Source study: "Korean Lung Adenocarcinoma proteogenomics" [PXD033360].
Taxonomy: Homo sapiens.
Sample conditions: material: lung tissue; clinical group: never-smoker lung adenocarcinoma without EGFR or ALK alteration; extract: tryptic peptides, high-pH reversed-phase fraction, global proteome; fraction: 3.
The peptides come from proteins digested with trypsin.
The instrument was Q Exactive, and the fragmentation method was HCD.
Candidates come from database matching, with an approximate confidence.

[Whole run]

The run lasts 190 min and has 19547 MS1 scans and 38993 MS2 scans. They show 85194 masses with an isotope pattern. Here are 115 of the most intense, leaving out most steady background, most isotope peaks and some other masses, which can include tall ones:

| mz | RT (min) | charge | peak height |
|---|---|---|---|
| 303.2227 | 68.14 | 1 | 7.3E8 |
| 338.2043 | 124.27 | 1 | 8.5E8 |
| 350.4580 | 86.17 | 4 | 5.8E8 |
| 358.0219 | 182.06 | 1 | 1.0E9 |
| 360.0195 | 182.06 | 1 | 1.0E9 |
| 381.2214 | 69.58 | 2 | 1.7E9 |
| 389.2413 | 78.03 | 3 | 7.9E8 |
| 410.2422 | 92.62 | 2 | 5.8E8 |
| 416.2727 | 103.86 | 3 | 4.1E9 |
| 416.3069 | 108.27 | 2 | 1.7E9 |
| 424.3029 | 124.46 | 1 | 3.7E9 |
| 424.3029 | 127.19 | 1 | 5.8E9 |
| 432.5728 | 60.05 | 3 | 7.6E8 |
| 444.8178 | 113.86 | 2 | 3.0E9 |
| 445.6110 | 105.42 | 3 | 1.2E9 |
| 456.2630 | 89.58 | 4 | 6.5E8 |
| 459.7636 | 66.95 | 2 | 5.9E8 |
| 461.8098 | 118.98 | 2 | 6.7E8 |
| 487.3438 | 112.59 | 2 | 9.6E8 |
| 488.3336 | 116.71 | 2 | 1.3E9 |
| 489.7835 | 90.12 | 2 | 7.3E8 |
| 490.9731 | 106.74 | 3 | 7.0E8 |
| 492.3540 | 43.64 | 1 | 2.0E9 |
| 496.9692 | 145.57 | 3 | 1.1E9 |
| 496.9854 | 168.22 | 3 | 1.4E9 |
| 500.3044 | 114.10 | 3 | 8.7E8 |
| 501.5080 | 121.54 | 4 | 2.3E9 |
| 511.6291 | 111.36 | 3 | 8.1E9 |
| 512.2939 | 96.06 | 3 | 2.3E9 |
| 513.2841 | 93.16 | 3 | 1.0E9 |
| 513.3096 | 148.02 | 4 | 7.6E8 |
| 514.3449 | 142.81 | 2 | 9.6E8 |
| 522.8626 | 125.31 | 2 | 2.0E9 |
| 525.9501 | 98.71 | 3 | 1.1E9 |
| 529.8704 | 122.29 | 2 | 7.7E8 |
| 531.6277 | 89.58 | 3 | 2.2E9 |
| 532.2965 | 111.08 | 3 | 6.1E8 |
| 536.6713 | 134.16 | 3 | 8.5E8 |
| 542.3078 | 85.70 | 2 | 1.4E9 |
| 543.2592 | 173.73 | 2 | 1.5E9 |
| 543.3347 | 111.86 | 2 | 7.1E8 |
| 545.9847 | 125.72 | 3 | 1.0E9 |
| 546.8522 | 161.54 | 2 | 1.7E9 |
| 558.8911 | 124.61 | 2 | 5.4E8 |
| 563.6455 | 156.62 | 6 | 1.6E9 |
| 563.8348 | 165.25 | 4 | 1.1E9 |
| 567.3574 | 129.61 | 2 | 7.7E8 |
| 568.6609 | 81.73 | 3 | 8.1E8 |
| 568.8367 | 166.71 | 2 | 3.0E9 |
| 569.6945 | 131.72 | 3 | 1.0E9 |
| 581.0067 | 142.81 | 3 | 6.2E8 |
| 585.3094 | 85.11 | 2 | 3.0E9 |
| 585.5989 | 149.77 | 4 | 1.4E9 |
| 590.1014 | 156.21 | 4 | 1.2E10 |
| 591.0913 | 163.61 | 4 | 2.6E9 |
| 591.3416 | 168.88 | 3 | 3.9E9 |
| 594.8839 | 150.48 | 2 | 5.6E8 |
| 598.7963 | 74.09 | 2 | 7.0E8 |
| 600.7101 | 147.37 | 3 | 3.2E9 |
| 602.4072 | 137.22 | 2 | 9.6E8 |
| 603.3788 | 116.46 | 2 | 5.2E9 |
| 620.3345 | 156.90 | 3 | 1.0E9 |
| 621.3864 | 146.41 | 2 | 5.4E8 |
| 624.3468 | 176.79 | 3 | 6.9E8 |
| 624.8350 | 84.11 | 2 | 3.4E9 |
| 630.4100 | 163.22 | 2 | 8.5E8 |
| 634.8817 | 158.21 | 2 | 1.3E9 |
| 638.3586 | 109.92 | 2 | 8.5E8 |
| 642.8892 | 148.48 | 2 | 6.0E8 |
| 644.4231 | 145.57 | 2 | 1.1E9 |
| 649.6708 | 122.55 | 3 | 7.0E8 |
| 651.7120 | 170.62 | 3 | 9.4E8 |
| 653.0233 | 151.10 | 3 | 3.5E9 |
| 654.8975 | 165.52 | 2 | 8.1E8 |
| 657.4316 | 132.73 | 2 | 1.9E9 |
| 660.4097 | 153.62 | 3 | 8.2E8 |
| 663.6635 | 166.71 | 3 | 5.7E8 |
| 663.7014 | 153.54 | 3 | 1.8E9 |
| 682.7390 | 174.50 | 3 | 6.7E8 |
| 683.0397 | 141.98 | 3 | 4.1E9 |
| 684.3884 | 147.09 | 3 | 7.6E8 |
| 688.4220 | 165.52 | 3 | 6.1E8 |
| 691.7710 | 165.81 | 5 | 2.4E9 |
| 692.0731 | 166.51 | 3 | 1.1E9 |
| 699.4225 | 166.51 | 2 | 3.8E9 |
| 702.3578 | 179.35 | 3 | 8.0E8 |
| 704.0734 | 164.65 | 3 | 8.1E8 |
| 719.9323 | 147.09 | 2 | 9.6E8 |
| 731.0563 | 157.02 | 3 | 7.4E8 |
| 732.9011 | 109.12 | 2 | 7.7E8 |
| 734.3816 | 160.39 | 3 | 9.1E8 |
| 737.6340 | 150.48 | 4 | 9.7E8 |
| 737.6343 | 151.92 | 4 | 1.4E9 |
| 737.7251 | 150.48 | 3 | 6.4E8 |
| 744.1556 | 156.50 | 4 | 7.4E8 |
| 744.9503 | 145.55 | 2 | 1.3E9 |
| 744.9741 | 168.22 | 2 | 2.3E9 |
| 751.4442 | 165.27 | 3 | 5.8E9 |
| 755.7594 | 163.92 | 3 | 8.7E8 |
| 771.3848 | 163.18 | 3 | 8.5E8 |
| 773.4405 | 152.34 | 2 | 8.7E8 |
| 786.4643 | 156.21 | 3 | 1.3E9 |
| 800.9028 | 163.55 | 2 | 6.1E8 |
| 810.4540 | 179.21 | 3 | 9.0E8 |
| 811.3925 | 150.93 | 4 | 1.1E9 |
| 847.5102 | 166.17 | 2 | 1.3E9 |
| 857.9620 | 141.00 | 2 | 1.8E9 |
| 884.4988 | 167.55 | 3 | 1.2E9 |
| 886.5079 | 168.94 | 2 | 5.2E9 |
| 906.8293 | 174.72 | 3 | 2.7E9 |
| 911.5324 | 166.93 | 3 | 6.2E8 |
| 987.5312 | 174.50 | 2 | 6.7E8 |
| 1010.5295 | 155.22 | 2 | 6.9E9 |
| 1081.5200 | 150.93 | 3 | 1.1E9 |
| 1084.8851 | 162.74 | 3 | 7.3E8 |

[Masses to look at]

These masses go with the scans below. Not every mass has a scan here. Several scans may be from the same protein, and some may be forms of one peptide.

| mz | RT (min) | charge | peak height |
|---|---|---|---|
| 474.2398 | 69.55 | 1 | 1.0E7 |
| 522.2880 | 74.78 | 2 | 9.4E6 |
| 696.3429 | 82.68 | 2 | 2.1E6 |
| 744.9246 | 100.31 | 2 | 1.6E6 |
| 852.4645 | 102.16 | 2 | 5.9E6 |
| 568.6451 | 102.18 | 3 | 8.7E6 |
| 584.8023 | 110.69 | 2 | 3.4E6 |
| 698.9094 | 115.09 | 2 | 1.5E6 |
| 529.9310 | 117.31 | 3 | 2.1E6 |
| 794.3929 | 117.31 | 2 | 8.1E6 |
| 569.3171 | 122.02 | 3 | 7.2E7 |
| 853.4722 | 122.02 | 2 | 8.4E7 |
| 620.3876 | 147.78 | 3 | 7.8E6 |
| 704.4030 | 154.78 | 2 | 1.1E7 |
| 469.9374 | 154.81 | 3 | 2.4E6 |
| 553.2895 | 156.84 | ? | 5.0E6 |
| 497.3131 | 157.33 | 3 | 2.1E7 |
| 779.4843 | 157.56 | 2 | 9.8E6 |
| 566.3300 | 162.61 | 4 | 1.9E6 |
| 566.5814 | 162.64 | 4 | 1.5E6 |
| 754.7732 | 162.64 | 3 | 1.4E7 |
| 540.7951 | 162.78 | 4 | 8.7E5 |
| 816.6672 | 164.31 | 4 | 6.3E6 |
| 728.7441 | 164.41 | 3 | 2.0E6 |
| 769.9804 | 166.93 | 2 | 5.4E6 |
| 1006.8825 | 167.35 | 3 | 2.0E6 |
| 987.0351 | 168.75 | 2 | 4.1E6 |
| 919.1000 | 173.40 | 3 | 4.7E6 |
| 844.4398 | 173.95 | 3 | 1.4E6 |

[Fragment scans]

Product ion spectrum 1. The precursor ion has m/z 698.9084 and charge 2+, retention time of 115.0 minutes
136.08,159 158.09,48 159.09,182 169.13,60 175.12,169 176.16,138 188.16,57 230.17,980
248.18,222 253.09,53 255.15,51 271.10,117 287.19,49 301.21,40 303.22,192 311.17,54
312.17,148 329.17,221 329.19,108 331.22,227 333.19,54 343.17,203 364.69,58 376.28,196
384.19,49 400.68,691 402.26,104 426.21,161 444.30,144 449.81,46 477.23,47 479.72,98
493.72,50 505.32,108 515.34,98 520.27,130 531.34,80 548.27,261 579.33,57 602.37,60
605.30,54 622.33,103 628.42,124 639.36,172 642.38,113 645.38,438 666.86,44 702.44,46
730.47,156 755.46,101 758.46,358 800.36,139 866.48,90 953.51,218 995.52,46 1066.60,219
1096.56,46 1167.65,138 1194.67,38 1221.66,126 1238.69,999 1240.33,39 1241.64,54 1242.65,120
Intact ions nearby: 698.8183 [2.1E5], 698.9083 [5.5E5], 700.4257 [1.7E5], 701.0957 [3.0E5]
Putative peptide: (tmt)-TLSGGIPVNGPR
Match probability: 99%
Source protein: Guanylate-binding protein 2 (GBP2, P32456)
Interpreted peaks:
- y1, 175.12
- y3, 329.19
- y6, 639.36
- y9, 866.48
- y10, 953.51
- y11, 1066.60
- b1, 331.22
- b2, 444.30
- b3, 531.34
- b5, 645.38
- b6, 758.46
- y1-NH3, 158.09
- y2-NH3, 255.15
- y3-NH3, 312.17
- y4-NH3, 426.21
- y6-NH3, 622.33
- a1, 303.22
- a6, 730.47
- internal PVN, 311.17
- cleaved tag, 230.17
Apparently also in the isolation window: (tmt)-ATILYGSETGR [z=2] - y3 333.19, b2 402.26, b3 515.34, b4 628.42, y9 995.52, y10 1096.56

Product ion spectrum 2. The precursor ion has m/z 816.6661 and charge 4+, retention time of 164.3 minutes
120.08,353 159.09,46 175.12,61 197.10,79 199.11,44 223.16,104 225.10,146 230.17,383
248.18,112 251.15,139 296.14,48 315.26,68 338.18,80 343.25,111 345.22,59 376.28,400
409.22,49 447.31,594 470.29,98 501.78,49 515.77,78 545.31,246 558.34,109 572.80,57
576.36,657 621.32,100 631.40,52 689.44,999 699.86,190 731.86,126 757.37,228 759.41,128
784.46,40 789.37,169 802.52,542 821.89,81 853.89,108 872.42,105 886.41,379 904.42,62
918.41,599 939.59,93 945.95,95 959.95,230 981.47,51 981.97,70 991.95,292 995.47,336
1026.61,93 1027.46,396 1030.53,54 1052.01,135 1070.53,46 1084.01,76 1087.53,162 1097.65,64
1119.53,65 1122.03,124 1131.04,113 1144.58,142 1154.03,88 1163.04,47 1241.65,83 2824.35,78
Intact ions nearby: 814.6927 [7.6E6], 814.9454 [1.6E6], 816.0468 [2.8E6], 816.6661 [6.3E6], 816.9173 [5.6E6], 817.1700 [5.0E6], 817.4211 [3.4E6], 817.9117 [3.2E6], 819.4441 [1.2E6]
Putative peptide: (tmt)-LSDVDRDGM(ox)LDDEEFALASHLIEAK(tmt)
Match probability: 99%
Source protein: EH domain-containing protein 2 (EHD2, Q9NZN4)
Interpreted peaks:
- y1, 376.28
- y2, 447.31
- y3, 576.36
- y4, 689.44
- y4++, 345.22
- y5, 802.52
- y6, 939.59
- y6++, 470.29
- y7, 1026.61
- y8, 1097.65
- b1, 343.25
- b3, 545.31
- b5, 759.41
- b7, 1030.53
- b7++, 515.77
- b11++, 731.86
- b12++, 789.37
- b13++, 853.89
- b14++, 918.41
- b15++, 991.95
- b16++, 1027.46
- b17++, 1084.01
- b18++, 1119.53
- b19++, 1163.04
- y3-H2O, 558.34
- b8-NH3, 1070.53
- b19-H2O++, 1154.03
- a1, 315.26
- internal SH-CO, 197.10
- internal HL-CO, 223.16
- internal SH, 225.10
- internal HL, 251.15
- internal ASH, 296.14
- internal SHL, 338.18
- internal LASH, 409.22
- F immonium, 120.08
- cleaved tag, 230.17

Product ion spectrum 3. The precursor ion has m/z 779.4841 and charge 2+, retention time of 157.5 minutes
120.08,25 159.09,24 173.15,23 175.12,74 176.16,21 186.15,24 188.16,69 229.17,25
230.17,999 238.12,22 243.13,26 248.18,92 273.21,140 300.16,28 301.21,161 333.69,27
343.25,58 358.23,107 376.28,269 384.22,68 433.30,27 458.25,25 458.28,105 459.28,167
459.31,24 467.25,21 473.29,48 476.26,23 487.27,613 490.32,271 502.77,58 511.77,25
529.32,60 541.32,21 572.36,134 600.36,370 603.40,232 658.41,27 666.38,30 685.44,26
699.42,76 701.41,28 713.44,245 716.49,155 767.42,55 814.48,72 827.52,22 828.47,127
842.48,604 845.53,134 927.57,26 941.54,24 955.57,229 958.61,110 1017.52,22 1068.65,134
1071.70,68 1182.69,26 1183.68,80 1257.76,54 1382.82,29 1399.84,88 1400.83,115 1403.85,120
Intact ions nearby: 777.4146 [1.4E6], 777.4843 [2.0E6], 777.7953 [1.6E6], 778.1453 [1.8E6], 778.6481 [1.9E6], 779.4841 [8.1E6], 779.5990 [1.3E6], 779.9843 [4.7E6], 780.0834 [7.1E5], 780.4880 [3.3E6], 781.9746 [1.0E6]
Putative peptide: (tmt)-AGEIIEIINK(tmt)
Match probability: 99%
Source protein: Nucleoside diphosphate kinase homolog 7 (NME7, Q9Y5B8)
Interpreted peaks:
- y1, 376.28
- y2, 490.32
- y3, 603.40
- y4, 716.49
- y5, 845.53
- y6, 958.61
- y7, 1071.70
- y9, 1257.76
- b1, 301.21
- b2, 358.23
- b3, 487.27
- b4, 600.36
- b5, 713.44
- b6, 842.48
- b7, 955.57
- b8, 1068.65
- b9, 1182.69
- y2-NH3, 473.29
- y5-H2O, 827.52
- a1, 273.21
- a3, 459.28
- a4, 572.36
- a5, 685.44
- a6, 814.48
- a7, 927.57
- internal EI, 243.13
- internal GEI, 300.16
- cleaved tag, 230.17

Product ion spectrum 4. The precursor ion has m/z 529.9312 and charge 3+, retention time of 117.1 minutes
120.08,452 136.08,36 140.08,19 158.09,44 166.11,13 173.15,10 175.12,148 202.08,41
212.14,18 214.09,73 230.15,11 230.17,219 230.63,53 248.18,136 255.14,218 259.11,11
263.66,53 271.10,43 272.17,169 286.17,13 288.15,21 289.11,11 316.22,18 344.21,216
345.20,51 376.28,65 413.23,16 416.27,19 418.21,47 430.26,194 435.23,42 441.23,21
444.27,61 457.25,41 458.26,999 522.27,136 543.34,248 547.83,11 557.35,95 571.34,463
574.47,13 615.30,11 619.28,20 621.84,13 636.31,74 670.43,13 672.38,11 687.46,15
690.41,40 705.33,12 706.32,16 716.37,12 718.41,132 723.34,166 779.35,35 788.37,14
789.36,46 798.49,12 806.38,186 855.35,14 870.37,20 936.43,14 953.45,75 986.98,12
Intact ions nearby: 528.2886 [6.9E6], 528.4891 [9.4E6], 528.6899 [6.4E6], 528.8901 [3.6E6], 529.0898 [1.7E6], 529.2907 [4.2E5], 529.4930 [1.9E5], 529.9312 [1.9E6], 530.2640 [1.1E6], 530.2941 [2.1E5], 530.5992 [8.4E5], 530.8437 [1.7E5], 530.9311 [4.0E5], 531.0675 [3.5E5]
Putative peptide: (tmt)-NNIFM(ox)SNSYPR
Match probability: 99%
Source protein: Myeloperoxidase (MPO, P05164)
Interpreted peaks:
- y1, 175.12
- y2, 272.17
- y3, 435.23
- y4, 522.27
- y5, 636.31
- y6, 723.34
- y7, 870.37
- b1, 344.21
- b2, 458.26
- b3, 571.34
- b4, 718.41
- y1-NH3, 158.09
- y2-NH3, 255.14
- y3-NH3, 418.21
- y5-NH3, 619.28
- y6-H2O, 705.33
- y6-NH3, 706.32
- y7-CH4SO, 806.38
- y8-CH4SO, 953.45
- b2-NH3, 441.23
- a1, 316.22
- a2, 430.26
- a3, 543.34
- a4, 690.41
- internal SN, 202.08
- internal SNS-H2O, 271.10
- internal SNS, 289.11
- F immonium, 120.08
- Y immonium, 136.08
- cleaved tag, 230.17

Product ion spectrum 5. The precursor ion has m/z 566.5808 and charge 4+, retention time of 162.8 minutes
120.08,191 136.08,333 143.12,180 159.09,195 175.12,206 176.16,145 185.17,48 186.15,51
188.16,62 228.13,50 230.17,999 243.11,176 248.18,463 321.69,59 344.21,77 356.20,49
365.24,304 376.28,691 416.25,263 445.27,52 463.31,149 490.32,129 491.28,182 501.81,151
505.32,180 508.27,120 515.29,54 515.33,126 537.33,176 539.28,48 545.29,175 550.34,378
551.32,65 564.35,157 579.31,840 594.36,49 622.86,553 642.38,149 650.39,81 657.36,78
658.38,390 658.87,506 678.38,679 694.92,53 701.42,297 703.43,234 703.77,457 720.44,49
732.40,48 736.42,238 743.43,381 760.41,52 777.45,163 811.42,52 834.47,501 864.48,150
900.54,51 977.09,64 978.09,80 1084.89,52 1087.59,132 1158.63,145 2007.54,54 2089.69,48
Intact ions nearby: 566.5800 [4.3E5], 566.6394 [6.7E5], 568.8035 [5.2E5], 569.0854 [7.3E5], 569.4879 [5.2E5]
Putative peptide: (tmt)-WYVVGLAGNAILREDK(tmt) as its M+1 isotope
Match probability: 98%
Source protein: Neutrophil gelatinase-associated lipocalin (LCN2, P80188)
Interpreted peaks:
- y1, 376.28
- y5++, 445.27
- y6++, 501.81
- y7++, 537.33
- y8++, 594.36
- y9++, 622.86
- y10++, 658.38
- y12++, 743.43
- b1, 416.25
- b2, 579.31
- b3, 678.38
- b4, 777.45
- b5, 834.47
- a2, 551.32
- a3, 650.39
- internal AGN, 243.11
- internal LAGN, 356.20
- Y immonium, 136.08
- W immonium, 159.09
- cleaved tag, 230.17

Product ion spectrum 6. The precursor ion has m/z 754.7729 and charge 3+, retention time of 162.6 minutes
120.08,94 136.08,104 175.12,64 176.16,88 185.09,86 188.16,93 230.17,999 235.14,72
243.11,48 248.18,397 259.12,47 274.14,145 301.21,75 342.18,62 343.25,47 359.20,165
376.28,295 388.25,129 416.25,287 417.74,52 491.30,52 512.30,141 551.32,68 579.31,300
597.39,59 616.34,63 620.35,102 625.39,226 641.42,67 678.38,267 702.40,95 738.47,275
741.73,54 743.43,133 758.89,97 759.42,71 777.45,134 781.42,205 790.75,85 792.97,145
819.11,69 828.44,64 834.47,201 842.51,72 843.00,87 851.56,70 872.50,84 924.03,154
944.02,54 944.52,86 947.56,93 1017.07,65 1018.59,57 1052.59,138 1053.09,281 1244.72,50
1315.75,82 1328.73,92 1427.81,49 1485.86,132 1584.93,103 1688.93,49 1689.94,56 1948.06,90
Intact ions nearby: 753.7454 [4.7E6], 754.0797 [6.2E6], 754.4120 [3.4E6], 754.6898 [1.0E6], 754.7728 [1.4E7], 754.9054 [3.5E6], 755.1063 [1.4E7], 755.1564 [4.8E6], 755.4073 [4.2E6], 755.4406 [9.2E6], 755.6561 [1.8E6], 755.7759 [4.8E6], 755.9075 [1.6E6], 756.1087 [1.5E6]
Putative peptide: (tmt)-WYVVGLAGNAILREDK(tmt)
Match probability: 99%
Source protein: Neutrophil gelatinase-associated lipocalin (LCN2, P80188)
Interpreted peaks:
- y1, 376.28
- y2, 491.30
- y3, 620.35
- y9, 1244.72
- y10, 1315.75
- y12, 1485.86
- y12++, 743.43
- y13, 1584.93
- y13++, 792.97
- y14++, 842.51
- y15++, 924.03
- b1, 416.25
- b2, 579.31
- b3, 678.38
- b4, 777.45
- b5, 834.47
- b6, 947.56
- b7, 1018.59
- b15++, 944.02
- y4-NH3, 759.42
- y5-NH3, 872.50
- a1, 388.25
- a2, 551.32
- internal AGN, 243.11
- Y immonium, 136.08
- cleaved tag, 230.17
- y14++ iso1, 843.00
- b15++ iso1, 944.52

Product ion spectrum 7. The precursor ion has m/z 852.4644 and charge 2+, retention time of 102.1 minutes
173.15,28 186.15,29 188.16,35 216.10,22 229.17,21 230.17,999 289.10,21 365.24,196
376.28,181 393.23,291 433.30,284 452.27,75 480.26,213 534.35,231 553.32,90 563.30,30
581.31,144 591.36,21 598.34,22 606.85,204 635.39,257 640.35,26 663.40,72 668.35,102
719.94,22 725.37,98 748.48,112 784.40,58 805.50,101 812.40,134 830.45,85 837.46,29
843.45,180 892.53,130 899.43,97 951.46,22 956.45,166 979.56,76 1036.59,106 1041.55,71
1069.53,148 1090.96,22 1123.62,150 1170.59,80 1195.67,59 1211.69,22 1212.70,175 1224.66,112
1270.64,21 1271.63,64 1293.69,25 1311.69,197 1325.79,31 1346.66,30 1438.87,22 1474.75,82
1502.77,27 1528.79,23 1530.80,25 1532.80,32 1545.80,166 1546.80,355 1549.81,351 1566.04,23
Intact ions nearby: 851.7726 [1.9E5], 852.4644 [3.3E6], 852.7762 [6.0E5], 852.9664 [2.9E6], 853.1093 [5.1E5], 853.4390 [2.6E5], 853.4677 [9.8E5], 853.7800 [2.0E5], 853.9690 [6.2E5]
Putative peptide: (tmt)-YSTSGSSGLTTGK(tmt)
Match probability: 99%
Source protein: MICOS complex subunit MIC60 (IMMT, Q16891)
Interpreted peaks:
- y1, 376.28
- y2, 433.30
- y3, 534.35
- y4, 635.39
- y5, 748.48
- y6, 805.50
- y7, 892.53
- y8, 979.56
- y9, 1036.59
- y10, 1123.62
- y11, 1224.66
- y12, 1311.69
- b1, 393.23
- b2, 480.26
- b3, 581.31
- b4, 668.35
- b5, 725.37
- b6, 812.40
- b7, 899.43
- b8, 956.45
- b9, 1069.53
- b10, 1170.59
- b11, 1271.63
- y12-H2O, 1293.69
- b3-H2O, 563.30
- a1, 365.24
- a2, 452.27
- a3, 553.32
- a4, 640.35
- a6, 784.40
- a9, 1041.55
- parent-H2O++, 843.45
- cleaved tag, 230.17

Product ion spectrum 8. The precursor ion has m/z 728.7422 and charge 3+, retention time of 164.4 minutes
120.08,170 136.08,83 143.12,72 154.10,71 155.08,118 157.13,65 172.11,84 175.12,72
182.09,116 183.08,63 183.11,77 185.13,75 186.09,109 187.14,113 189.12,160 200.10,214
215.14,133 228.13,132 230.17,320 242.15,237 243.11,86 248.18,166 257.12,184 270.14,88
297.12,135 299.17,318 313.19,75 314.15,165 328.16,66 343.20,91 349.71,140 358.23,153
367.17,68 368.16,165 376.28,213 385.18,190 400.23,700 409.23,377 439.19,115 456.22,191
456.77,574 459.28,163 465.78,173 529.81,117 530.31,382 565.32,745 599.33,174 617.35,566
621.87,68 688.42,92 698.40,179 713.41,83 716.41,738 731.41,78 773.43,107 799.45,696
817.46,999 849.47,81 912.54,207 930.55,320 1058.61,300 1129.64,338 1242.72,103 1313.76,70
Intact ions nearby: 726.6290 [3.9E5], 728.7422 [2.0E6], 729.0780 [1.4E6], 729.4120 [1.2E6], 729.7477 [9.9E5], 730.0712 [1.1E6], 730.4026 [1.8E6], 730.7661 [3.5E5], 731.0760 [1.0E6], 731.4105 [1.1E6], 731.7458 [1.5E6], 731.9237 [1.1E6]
Putative peptide: (tmt)-QTASVTLQAIAAQNAAVQAV
Match probability: 99%
Source protein: MICOS complex subunit MIC60 (IMMT, Q16891)
Interpreted peaks:
- y2, 189.12
- b1, 358.23
- b2, 459.28
- b3, 530.31
- b4, 617.35
- b5, 716.41
- b6, 817.46
- b7, 930.55
- b8, 1058.61
- b9, 1129.64
- b10, 1242.72
- b11, 1313.76
- y3-H2O, 299.17
- b4-H2O, 599.33
- b5-H2O, 698.40
- b6-H2O, 799.45
- b7-H2O, 912.54
- a5, 688.42
- internal AI-CO, 157.13
- internal QA-CO, 172.11
- internal AI, 185.13
- internal NA, 186.09
- internal TL-CO, 187.14
- internal QA, 200.10
- internal TL, 215.14
- internal VQ, 228.13
- internal LQ, 242.15
- internal QN, 243.11
- internal NAA, 257.12
- internal LQA, 313.19
- internal AQN, 314.15
- internal TLQ, 343.20
- internal AAQN, 385.18
- cleaved tag, 230.17

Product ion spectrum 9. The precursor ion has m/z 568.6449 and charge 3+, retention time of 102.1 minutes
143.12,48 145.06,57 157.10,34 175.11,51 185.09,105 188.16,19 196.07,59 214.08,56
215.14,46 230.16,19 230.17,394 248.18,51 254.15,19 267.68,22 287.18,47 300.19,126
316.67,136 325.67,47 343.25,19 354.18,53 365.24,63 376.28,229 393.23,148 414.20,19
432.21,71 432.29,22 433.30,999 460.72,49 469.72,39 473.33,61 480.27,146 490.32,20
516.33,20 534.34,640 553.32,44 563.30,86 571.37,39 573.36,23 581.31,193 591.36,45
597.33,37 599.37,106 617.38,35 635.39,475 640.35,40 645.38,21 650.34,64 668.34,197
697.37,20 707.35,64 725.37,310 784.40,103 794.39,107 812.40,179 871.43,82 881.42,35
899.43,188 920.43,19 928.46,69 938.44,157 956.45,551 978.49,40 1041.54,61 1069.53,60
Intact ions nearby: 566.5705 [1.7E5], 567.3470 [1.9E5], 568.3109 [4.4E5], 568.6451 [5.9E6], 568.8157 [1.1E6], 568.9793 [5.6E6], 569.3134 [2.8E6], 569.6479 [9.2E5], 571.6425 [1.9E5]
Same neutral mass as scan 7, in a different charge state and at about the same time. The peaks in common include scan 7's b6, b7, b8, b9, y1, y2, y3 and y4.
Putative peptide: (tmt)-YSTSGSSGLTTGK(tmt)
Match probability: 99%
Source protein: MICOS complex subunit MIC60 (IMMT, Q16891)
Interpreted peaks:
- y1, 376.28
- y2, 433.30
- y3, 534.34
- y3++, 267.68
- y4, 635.39
- b1, 393.23
- b2, 480.27
- b3, 581.31
- b4, 668.34
- b5, 725.37
- b6, 812.40
- b7, 899.43
- b8, 956.45
- b9, 1069.53
- y3-H2O, 516.33
- y4-H2O, 617.38
- b3-H2O, 563.30
- b4-H2O, 650.34
- b5-H2O, 707.35
- b6-H2O, 794.39
- b7-H2O, 881.42
- b8-H2O, 938.44
- a1, 365.24
- a3, 553.32
- a4, 640.35
- a5, 697.37
- a6, 784.40
- a7, 871.43
- a8, 928.46
- a9, 1041.54
- internal SG, 145.06
- internal LT, 215.14
- cleaved tag, 230.17

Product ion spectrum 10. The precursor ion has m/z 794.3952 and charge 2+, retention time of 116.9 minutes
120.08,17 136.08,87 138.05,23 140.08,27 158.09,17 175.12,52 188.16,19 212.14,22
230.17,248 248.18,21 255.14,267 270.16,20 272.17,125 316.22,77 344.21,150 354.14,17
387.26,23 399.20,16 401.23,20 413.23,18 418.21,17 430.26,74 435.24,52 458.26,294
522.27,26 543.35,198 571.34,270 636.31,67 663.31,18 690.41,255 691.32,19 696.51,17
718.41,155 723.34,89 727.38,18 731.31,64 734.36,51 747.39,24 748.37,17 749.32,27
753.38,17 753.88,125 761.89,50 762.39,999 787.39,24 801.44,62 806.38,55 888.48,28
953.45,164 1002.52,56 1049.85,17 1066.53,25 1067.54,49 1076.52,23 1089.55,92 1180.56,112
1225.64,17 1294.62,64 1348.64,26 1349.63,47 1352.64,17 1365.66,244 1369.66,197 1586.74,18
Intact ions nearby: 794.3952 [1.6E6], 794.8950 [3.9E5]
The same neutral mass as scan 4, in a different charge state and at about the same time. Shared peaks include scan 4's b3, b4, y1, y2, y3, y4, y5 and y6.
Putative peptide: (tmt)-NNIFM(ox)SNSYPR
Match probability: 99%
Source protein: Myeloperoxidase (MPO, P05164)
Interpreted peaks:
- y1, 175.12
- y2, 272.17
- y3, 435.24
- y4, 522.27
- y5, 636.31
- y6, 723.34
- b1, 344.21
- b2, 458.26
- b3, 571.34
- b4, 718.41
- y1-NH3, 158.09
- y2-NH3, 255.14
- y3-NH3, 418.21
- y7-CH4SO, 806.38
- y8-CH4SO, 953.45
- y9-CH4SO, 1066.53
- b5-CH4SO, 801.44
- b6-CH4SO, 888.48
- b7-CH4SO, 1002.52
- b8-CH4SO, 1089.55
- a1, 316.22
- a2, 430.26
- a3, 543.35
- a4, 690.41
- parent-CH4SO++, 762.39
- F immonium, 120.08
- Y immonium, 136.08
- cleaved tag, 230.17

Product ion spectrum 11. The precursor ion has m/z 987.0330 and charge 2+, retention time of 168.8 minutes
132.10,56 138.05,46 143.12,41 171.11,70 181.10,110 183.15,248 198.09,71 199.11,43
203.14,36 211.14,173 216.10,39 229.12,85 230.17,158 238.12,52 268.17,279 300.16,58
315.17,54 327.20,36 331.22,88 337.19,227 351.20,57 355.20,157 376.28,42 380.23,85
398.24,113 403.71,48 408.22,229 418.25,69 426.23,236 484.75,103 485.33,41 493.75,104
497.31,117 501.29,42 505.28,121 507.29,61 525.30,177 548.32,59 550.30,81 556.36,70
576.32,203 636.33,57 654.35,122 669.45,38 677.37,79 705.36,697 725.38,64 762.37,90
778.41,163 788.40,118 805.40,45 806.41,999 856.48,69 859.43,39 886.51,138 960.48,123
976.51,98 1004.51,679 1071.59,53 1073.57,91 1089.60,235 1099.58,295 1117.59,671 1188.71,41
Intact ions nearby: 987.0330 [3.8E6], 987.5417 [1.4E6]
Putative peptide: (tmt)-TSSAETPTIPLGSAVEAI
Match probability: 99%
Source protein: MICOS complex subunit MIC60 (IMMT, Q16891)
Interpreted peaks:
- y1, 132.10
- y2, 203.14
- y9, 856.48
- b1, 331.22
- b2, 418.25
- b3, 505.28
- b4, 576.32
- b5, 705.36
- b6, 806.41
- b8, 1004.51
- b9, 1117.59
- b6-H2O, 788.40
- b9-H2O, 1099.58
- a4, 548.32
- a5, 677.37
- a6, 778.41
- a8, 976.51
- a9, 1089.60
- internal LG-CO, 143.12
- internal LG, 171.11
- internal TP-H2O, 181.10
- internal IP-CO, 183.15
- internal GSA-H2O, 198.09
- internal TP, 199.11
- internal IP, 211.14
- internal GSA, 216.10
- internal VE, 229.12
- internal PLG, 268.17
- internal TPT, 300.16
- internal GSAV, 315.17
- internal PLGS, 355.20
- internal PLGSA, 426.23
- internal PLGSAV, 525.30
- cleaved tag, 230.17

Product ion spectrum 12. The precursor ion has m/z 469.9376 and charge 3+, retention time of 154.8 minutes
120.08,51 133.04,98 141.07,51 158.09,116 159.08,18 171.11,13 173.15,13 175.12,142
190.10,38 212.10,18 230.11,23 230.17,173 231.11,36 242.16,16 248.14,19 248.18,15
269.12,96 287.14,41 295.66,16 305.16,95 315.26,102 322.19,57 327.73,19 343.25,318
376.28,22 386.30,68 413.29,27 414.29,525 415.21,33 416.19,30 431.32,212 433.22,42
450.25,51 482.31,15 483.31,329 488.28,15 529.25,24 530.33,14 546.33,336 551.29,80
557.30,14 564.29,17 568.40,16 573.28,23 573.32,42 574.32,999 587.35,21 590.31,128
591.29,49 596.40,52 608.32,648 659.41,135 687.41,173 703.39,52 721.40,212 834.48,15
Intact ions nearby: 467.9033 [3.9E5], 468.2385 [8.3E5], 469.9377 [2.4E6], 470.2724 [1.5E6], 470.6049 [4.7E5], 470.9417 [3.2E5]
Putative peptide: (tmt)-LAC(cam)IIGTQFR
Match probability: 99%
Source protein: Myeloperoxidase (MPO, P05164)
Interpreted peaks:
- y1, 175.12
- y2, 322.19
- y3, 450.25
- y4, 551.29
- y5, 608.32
- y6, 721.40
- y7, 834.48
- b1, 343.25
- b2, 414.29
- b3, 574.32
- b4, 687.41
- y1-NH3, 158.09
- y2-NH3, 305.16
- y3-NH3, 433.22
- y5-H2O, 590.31
- y5-NH3, 591.29
- y5-H2O++, 295.66
- y6-H2O, 703.39
- a1, 315.26
- a2, 386.30
- a3, 546.33
- a4, 659.41
- internal GT-H2O, 141.07
- internal GT, 159.08
- internal IG, 171.11
- internal TQ-H2O, 212.10
- internal TQ, 230.11
- internal GTQ-H2O, 269.12
- internal GTQ, 287.14
- F immonium, 120.08
- C(cam) immonium, 133.04
- cleaved tag, 230.17

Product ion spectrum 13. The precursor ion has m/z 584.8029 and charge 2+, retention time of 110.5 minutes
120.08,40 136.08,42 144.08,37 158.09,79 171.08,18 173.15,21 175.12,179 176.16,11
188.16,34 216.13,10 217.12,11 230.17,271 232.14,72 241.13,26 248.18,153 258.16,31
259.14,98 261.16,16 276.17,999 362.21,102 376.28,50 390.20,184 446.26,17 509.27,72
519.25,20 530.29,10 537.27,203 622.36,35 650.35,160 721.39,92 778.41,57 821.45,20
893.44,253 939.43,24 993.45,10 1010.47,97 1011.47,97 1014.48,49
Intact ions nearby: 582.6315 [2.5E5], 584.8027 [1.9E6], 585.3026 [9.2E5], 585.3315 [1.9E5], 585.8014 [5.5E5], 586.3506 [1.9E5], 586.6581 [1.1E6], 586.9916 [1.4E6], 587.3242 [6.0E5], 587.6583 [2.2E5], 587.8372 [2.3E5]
Putative peptide: (tmt)-C(cam)FLAGDTR
Match probability: 99%
Source protein: Myeloperoxidase (MPO, P05164) (or a close relative)
Interpreted peaks:
- y1, 175.12
- y2, 276.17
- y5, 519.25
- b1, 390.20
- b2, 537.27
- b3, 650.35
- b4, 721.39
- b5, 778.41
- b6, 893.44
- y1-NH3, 158.09
- y2-H2O, 258.16
- y2-NH3, 259.14
- a1, 362.21
- a2, 509.27
- a3, 622.36
- internal FL, 261.16
- F immonium, 120.08
- cleaved tag, 230.17

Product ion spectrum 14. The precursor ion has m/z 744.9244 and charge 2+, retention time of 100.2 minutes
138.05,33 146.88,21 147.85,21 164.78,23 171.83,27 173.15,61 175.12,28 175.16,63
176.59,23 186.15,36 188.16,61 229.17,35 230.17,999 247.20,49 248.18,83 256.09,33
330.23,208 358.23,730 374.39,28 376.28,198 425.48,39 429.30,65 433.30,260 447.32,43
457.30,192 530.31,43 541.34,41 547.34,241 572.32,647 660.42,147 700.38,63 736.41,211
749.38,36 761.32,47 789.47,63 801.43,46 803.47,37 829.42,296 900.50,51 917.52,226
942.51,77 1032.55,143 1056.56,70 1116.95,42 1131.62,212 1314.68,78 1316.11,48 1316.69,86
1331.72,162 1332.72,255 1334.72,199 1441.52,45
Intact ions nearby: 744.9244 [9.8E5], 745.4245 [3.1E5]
Putative peptide: (tmt)-QVDQELNGK(tmt)
Match probability: 99%
Source protein: BCL2/adenovirus E1B 19 kDa protein-interacting protein 2 (BNIP2, Q12982)
Interpreted peaks:
- y1, 376.28
- y2, 433.30
- y3, 547.34
- y4, 660.42
- y5, 789.47
- y6, 917.52
- y7, 1032.55
- y8, 1131.62
- b1, 358.23
- b2, 457.30
- b3, 572.32
- b4, 700.38
- b5, 829.42
- b6, 942.51
- b7, 1056.56
- y3-NH3, 530.31
- y6-NH3, 900.50
- a1, 330.23
- a2, 429.30
- a5, 801.43
- parent-NH3++, 736.41
- cleaved tag, 230.17

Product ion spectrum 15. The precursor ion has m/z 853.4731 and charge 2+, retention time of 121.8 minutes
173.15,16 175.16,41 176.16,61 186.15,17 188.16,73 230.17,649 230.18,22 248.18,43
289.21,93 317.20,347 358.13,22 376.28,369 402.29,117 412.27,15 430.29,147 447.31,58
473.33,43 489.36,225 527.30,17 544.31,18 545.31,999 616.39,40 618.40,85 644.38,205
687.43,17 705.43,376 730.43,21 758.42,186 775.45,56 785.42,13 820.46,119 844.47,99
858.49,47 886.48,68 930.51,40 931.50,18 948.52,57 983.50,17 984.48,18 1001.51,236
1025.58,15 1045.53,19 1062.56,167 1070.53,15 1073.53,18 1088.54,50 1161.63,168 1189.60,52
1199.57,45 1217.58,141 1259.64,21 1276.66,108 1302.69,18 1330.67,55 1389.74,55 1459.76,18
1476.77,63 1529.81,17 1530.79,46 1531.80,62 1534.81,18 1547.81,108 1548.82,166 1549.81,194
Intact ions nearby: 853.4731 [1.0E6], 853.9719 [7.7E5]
Putative peptide: (tmt)-SLDVNQDSELK(tmt)
Match probability: 99%
Source protein: Protein S100-A13 (S100A13, Q99584)
Interpreted peaks:
- y1, 376.28
- y2, 489.36
- y3, 618.40
- y4, 705.43
- y5, 820.46
- y6, 948.52
- y7, 1062.56
- y8, 1161.63
- y9, 1276.66
- y10, 1389.74
- b1, 317.20
- b2, 430.29
- b3, 545.31
- b4, 644.38
- b5, 758.42
- b6, 886.48
- b7, 1001.51
- b8, 1088.54
- b9, 1217.58
- b10, 1330.67
- y4-H2O, 687.43
- y6-H2O, 930.51
- y6-NH3, 931.50
- y7-NH3, 1045.53
- y9-NH3, 1259.64
- b2-H2O, 412.27
- b3-H2O, 527.30
- b7-H2O, 983.50
- b7-NH3, 984.48
- b8-H2O, 1070.53
- b9-H2O, 1199.57
- a1, 289.21
- a2, 402.29
- a4, 616.39
- a5, 730.43
- a6, 858.49
- a9, 1189.60
- parent-H2O++, 844.47
- internal NQD, 358.13
- cleaved tag, 230.17

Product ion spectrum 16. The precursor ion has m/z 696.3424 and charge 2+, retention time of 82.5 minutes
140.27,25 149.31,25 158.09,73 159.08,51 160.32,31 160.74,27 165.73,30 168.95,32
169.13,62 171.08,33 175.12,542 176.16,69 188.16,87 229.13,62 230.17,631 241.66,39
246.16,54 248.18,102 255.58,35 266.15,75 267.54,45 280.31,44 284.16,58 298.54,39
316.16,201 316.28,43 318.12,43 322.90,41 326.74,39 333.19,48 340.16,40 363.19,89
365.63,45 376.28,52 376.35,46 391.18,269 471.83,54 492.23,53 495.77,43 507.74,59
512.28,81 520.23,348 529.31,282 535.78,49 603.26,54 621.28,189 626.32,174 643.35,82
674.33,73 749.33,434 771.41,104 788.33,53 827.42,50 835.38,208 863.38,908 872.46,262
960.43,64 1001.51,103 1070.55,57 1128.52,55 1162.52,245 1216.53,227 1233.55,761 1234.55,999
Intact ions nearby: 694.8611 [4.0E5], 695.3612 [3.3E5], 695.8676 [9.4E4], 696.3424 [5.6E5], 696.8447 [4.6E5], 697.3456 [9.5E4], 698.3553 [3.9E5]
Putative peptide: no reliable match

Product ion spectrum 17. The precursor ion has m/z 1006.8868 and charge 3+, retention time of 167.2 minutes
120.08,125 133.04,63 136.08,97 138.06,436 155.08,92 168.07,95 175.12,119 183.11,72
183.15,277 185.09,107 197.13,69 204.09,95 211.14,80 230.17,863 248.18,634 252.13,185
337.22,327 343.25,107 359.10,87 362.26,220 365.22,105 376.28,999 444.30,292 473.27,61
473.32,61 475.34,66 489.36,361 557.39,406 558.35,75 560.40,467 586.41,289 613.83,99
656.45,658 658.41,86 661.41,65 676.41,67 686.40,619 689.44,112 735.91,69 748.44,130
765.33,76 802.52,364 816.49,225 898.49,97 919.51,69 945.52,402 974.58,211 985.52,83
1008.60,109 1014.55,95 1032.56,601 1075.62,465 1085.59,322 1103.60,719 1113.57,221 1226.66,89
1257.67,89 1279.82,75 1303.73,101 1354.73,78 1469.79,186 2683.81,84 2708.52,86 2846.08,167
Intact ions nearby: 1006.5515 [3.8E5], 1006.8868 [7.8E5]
Putative peptide: (tmt)-LTLVC(cam)ESAPGPITM(ox)DLTGDLEALK(tmt)
Match probability: 80%
Also possible: none of these, probability 20%
Source protein: Rho GDP-dissociation inhibitor 2 (ARHGDIB, P52566), if the peptide is right
Interpreted peaks:
- y1, 376.28
- y2, 489.36
- y3, 560.40
- y4, 689.44
- y5, 802.52
- y7, 974.58
- y8, 1075.62
- y10, 1303.73
- b1, 343.25
- b2, 444.30
- b3, 557.39
- b4, 656.45
- b5, 816.49
- b6, 945.52
- b7, 1032.56
- b8, 1103.60
- b10, 1257.67
- b11, 1354.73
- y17-NH3++, 985.52
- b7-H2O, 1014.55
- b8-H2O, 1085.59
- internal PG, 155.08
- internal PI-CO, 183.15
- internal PI, 211.14
- internal PGP, 252.13
- internal PGPI, 365.22
- C(cam) immonium, 133.04
- cleaved tag, 230.17

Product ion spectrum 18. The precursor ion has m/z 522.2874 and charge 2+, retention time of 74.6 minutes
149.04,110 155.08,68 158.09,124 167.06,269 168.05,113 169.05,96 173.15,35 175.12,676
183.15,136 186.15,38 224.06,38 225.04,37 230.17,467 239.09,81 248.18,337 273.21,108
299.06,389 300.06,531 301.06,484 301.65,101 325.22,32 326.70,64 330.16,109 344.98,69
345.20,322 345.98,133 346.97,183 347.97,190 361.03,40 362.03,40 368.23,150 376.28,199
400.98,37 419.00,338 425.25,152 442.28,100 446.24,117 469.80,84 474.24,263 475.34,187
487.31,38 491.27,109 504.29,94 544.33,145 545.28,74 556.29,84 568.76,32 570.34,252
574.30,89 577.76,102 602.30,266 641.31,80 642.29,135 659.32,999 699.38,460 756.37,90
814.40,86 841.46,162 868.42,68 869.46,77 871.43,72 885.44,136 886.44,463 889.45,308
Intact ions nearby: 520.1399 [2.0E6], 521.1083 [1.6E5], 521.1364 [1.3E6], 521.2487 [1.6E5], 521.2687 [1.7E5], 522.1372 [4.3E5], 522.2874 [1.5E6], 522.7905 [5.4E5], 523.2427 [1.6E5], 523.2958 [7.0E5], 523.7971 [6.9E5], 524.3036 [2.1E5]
Putative peptide: (tmt)-DEQGPIR
Match probability: 99%
Source protein: N-terminal kinase-like protein (SCYL1, Q96KG9)
Interpreted peaks:
- y1, 175.12
- y4, 442.28
- y5, 570.34
- y6, 699.38
- b1, 345.20
- b2, 474.24
- b3, 602.30
- b4, 659.32
- b5, 756.37
- b6, 869.46
- y1-NH3, 158.09
- y3-NH3, 368.23
- y4-NH3, 425.25
- b4-H2O, 641.31
- b4-NH3, 642.29
- a2, 446.24
- a3, 574.30
- a6, 841.46
- cleaved tag, 230.17

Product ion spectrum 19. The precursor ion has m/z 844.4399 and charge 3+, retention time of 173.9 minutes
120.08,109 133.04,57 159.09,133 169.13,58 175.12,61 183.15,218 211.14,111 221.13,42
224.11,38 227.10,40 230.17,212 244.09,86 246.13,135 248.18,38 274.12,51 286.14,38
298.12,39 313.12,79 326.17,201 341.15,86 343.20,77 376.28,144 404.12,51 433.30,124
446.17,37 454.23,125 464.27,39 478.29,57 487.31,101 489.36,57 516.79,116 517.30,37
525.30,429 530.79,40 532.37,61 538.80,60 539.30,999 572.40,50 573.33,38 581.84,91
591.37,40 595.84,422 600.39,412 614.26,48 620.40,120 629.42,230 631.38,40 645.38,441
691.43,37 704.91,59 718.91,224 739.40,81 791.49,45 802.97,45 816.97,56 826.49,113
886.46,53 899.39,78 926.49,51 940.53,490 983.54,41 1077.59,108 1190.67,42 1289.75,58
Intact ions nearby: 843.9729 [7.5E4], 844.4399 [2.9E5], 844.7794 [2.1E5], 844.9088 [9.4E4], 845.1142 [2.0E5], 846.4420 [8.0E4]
Putative peptide: (tmt)-SLGLPENHIVFPVPIDQC(cam)ID(-h2o)G
Match probability: 55%
Also possible: (tmt)-SLGLPENHIVFPVPID(-h2o)QC(cam)IDG, probability 30%; none of these, probability 15%
These differ only in where the modification sits.
Source protein: Neutrophil gelatinase-associated lipocalin (LCN2, P80188)
Interpreted peaks under the best match:
- y3, 286.14
- y4, 446.17
- y8, 899.39
- b3, 487.31
- b4, 600.39
- b6, 826.49
- b7, 940.53
- b8, 1077.59
- b8++, 539.30
- b9, 1190.67
- b9++, 595.84
- b10, 1289.75
- b10++, 645.38
- b11++, 718.91
- b13++, 816.97
- b8-NH3++, 530.79
- a4, 572.40
- internal LP-CO, 183.15
- internal LP, 211.14
- internal PE, 227.10
- internal EN, 244.09
- internal C(cam)I-CO, 246.13
- internal C(cam)I, 274.12
- internal PID, 326.17
- internal PEN, 341.15
- internal DQC(cam), 404.12
- internal LPEN, 454.23
- internal PIDQC(cam), 614.26
- F immonium, 120.08
- C(cam) immonium, 133.04
- cleaved tag, 230.17

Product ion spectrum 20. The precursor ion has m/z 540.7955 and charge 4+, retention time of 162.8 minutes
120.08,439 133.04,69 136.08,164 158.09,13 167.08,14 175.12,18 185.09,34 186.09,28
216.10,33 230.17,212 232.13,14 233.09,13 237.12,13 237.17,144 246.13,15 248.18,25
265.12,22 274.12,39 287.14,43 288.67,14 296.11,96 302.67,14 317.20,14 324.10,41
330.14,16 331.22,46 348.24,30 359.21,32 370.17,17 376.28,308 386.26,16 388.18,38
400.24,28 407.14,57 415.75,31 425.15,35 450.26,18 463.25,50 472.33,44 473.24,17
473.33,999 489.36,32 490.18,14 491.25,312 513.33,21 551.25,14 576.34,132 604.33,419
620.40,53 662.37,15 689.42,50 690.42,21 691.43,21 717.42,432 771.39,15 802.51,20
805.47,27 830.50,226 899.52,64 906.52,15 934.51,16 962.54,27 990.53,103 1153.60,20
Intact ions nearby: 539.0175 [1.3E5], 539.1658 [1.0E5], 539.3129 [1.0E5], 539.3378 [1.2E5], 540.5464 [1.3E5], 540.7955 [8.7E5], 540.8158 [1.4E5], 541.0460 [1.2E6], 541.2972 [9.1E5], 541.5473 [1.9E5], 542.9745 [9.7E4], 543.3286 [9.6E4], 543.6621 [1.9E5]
Putative peptide: (tmt)-TC(cam)LLIC(cam)YTTNAFPK(tmt)
Match probability: 99%
Source protein: Rho-related GTP-binding protein RhoG (RHOG, P84095)
Interpreted peaks:
- y1, 376.28
- y2, 473.33
- y2++, 237.17
- y3, 620.40
- y4, 691.43
- y5, 805.47
- y6, 906.52
- b1, 331.22
- b2, 491.25
- b3, 604.33
- b4, 717.42
- b5, 830.50
- b6, 990.53
- b7, 1153.60
- b2-H2O, 473.24
- a2, 463.25
- a3, 576.34
- a4, 689.42
- a5, 802.51
- a6, 962.54
- internal NA-CO, 158.09
- internal NA, 186.09
- internal TN, 216.10
- internal YT-CO, 237.12
- internal C(cam)L-CO, 246.13
- internal YT, 265.12
- internal C(cam)L, 274.12
- internal TNA, 287.14
- internal C(cam)Y-CO, 296.11
- internal C(cam)Y, 324.10
- internal TTNA, 388.18
- internal C(cam)YT-H2O, 407.14
- internal C(cam)YT, 425.15
- F immonium, 120.08
- C(cam) immonium, 133.04
- Y immonium, 136.08
- cleaved tag, 230.17

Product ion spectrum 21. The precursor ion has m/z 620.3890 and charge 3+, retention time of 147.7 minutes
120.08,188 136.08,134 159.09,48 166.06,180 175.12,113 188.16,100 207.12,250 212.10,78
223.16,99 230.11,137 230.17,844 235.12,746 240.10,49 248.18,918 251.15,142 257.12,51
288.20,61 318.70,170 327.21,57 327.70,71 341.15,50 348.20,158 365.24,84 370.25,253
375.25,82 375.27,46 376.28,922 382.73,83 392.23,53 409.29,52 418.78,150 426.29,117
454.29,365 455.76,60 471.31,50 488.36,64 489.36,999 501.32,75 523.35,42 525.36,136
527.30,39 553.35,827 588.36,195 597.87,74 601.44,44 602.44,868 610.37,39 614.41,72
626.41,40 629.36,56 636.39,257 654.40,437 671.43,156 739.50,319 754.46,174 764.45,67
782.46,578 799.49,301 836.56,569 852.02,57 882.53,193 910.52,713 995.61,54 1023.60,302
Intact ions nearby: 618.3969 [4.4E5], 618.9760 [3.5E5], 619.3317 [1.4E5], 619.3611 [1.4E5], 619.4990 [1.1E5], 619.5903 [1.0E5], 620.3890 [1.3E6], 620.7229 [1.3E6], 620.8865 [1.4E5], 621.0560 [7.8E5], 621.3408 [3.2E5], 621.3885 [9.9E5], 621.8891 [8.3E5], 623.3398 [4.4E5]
Putative peptide: (tmt)-E(-h2o)LVTQQLPHLLK(tmt)
Match probability: 90%
Source protein: Protein S100-A13 (S100A13, Q99584)
Interpreted peaks:
- y1, 376.28
- y2, 489.36
- y3, 602.44
- y4, 739.50
- y4++, 370.25
- y5, 836.56
- y5++, 418.78
- b2, 454.29
- b3, 553.35
- b4, 654.40
- b5, 782.46
- b6, 910.52
- b7, 1023.60
- b9++, 629.36
- b4-H2O, 636.39
- b5-H2O, 764.45
- a2, 426.29
- a3, 525.36
- a4, 626.41
- a5, 754.46
- a6, 882.53
- a7, 995.61
- internal PH-CO, 207.12
- internal TQ-H2O, 212.10
- internal HL-CO, 223.16
- internal TQ, 230.11
- internal PH, 235.12
- internal HL, 251.15
- internal QQ, 257.12
- internal LPH, 348.20
- cleaved tag, 230.17

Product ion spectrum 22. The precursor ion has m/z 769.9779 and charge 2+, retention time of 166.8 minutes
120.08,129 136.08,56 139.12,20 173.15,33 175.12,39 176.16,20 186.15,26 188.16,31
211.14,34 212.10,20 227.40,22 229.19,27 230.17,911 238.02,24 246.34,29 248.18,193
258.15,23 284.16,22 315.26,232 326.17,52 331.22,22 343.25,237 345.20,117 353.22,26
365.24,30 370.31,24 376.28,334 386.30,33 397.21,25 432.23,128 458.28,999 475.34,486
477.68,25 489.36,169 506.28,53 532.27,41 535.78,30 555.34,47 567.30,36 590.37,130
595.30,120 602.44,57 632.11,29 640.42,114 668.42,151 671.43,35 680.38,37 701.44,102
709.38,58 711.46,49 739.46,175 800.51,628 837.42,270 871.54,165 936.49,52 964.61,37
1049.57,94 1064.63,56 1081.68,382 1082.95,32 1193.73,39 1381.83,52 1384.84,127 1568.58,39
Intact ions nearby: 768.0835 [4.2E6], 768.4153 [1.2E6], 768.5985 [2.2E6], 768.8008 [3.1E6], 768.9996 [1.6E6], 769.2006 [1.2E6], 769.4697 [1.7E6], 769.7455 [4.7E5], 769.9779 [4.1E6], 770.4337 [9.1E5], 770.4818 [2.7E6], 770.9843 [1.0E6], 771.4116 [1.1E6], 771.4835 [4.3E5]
Putative peptide: (tmt)-IDPLAPLDK(tmt)V
Match probability: 99%
Source protein: Alcohol dehydrogenase class-3 (ADH5, P11766)
Interpreted peaks:
- y2, 475.34
- y3, 590.37
- y5, 800.51
- y6, 871.54
- y8, 1081.68
- b1, 343.25
- b2, 458.28
- b3, 555.34
- b4, 668.42
- b5, 739.46
- b8, 1064.63
- a1, 315.26
- a4, 640.42
- a5, 711.46
- internal PL, 211.14
- internal DPL, 326.17
- internal DPLA, 397.21
- cleaved tag, 230.17

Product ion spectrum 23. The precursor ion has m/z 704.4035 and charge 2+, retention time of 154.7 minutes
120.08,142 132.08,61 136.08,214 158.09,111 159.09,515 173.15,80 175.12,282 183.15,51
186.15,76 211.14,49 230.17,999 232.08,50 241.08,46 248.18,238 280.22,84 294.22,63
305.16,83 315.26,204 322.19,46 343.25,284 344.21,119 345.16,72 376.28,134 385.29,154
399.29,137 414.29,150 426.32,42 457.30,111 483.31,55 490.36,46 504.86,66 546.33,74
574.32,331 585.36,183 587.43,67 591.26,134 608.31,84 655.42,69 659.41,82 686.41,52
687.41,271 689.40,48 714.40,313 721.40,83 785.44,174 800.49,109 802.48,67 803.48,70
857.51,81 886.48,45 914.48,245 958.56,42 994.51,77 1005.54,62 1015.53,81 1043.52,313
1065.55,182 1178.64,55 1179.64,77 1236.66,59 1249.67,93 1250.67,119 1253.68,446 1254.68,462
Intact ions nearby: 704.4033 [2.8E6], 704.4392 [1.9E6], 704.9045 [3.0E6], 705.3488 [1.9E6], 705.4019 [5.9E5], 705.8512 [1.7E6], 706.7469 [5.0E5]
Same neutral mass as scan 12, at another charge and at about the same time. Recurring here: that scan's b1, b2, b3, b4, y1, y2, y5 and y6.
Putative peptide: (tmt)-LAC(cam)IIGTQFR
Match probability: 99%
Source protein: Myeloperoxidase (MPO, P05164)
Interpreted peaks:
- y1, 175.12
- y2, 322.19
- y5, 608.31
- y6, 721.40
- y8, 994.51
- y9, 1065.55
- b1, 343.25
- b2, 414.29
- b3, 574.32
- b4, 687.41
- b5, 800.49
- b6, 857.51
- b7, 958.56
- y1-NH3, 158.09
- y2-NH3, 305.16
- a1, 315.26
- a3, 546.33
- a4, 659.41
- internal AC(cam)I, 345.16
- F immonium, 120.08
- cleaved tag, 230.17

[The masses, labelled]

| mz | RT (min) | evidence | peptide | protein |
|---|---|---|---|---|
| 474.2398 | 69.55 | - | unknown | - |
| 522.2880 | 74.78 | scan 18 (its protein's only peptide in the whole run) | (tmt)-DEQGPIR | SCYL1 (rests on one peptide) |
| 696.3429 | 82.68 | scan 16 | unknown | - |
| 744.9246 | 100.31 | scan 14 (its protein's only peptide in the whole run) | (tmt)-QVDQELNGK(tmt) | BNIP2 (rests on one peptide) |
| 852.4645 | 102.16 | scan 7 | (tmt)-YSTSGSSGLTTGK(tmt) | IMMT |
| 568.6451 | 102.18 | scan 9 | (tmt)-YSTSGSSGLTTGK(tmt) | IMMT |
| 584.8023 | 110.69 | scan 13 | (tmt)-C(cam)FLAGDTR | MPO (or a close relative) |
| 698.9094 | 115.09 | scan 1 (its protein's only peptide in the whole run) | (tmt)-TLSGGIPVNGPR | GBP2 (rests on one peptide) |
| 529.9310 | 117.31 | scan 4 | (tmt)-NNIFM(ox)SNSYPR | MPO |
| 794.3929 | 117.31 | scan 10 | (tmt)-NNIFM(ox)SNSYPR | MPO |
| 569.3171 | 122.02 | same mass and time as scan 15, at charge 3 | (tmt)-SLDVNQDSELK(tmt) | S100A13 |
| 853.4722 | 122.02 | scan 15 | (tmt)-SLDVNQDSELK(tmt) | S100A13 |
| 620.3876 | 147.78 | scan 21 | (tmt)-E(-h2o)LVTQQLPHLLK(tmt) | S100A13 |
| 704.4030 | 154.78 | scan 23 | (tmt)-LAC(cam)IIGTQFR | MPO |
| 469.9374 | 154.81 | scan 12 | (tmt)-LAC(cam)IIGTQFR | MPO |
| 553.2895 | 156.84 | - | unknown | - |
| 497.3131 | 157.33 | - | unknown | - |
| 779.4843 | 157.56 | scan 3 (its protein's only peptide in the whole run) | (tmt)-AGEIIEIINK(tmt) | NME7 (rests on one peptide) |
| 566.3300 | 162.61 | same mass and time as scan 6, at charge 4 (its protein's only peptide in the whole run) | (tmt)-WYVVGLAGNAILREDK(tmt) | LCN2 (rests on one peptide) |
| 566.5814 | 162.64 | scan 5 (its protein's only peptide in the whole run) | (tmt)-WYVVGLAGNAILREDK(tmt) as its M+1 isotope | LCN2 (rests on one peptide) |
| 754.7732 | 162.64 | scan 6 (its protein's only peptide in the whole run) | (tmt)-WYVVGLAGNAILREDK(tmt) | LCN2 (rests on one peptide) |
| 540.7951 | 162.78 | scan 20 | (tmt)-TC(cam)LLIC(cam)YTTNAFPK(tmt) | RHOG |
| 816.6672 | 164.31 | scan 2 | (tmt)-LSDVDRDGM(ox)LDDEEFALASHLIEAK(tmt) | EHD2 |
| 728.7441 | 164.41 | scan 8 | (tmt)-QTASVTLQAIAAQNAAVQAV | IMMT |
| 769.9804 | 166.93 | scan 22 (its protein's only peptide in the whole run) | (tmt)-IDPLAPLDK(tmt)V | ADH5 (rests on one peptide) |
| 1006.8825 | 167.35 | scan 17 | (tmt)-LTLVC(cam)ESAPGPITM(ox)DLTGDLEALK(tmt) (uncertain) | ARHGDIB, if the peptide is right |
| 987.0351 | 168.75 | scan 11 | (tmt)-TSSAETPTIPLGSAVEAI | IMMT |
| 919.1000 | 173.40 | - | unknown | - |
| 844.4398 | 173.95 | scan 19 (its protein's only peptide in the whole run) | (tmt)-SLGLPENHIVFPVPIDQC(cam)ID(-h2o)G (site uncertain) | LCN2 (rests on one peptide) |

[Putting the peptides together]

- Scans 4, 10, 12, 13 and 23: 3 peptides of Myeloperoxidase (MPO, P05164). These scans cover residues 398-405, 661-670 and 715-725 of its 745 residues. 1 of the peptides could also come from a close relative.
- Scans 5, 6 and 19: 2 peptides of Neutrophil gelatinase-associated lipocalin (LCN2, P80188). These scans cover residues 51-66 and 178-198 of its 198 residues.
- Scans 7, 8, 9 and 11: 3 peptides of MICOS complex subunit MIC60 (IMMT, Q16891). These scans cover residues 33-45, 230-249 and 582-599 of its 758 residues.
- Scans 15 and 21: 2 peptides of Protein S100-A13 (S100A13, Q99584). These scans cover residues 40-51 and 62-72 of its 98 residues.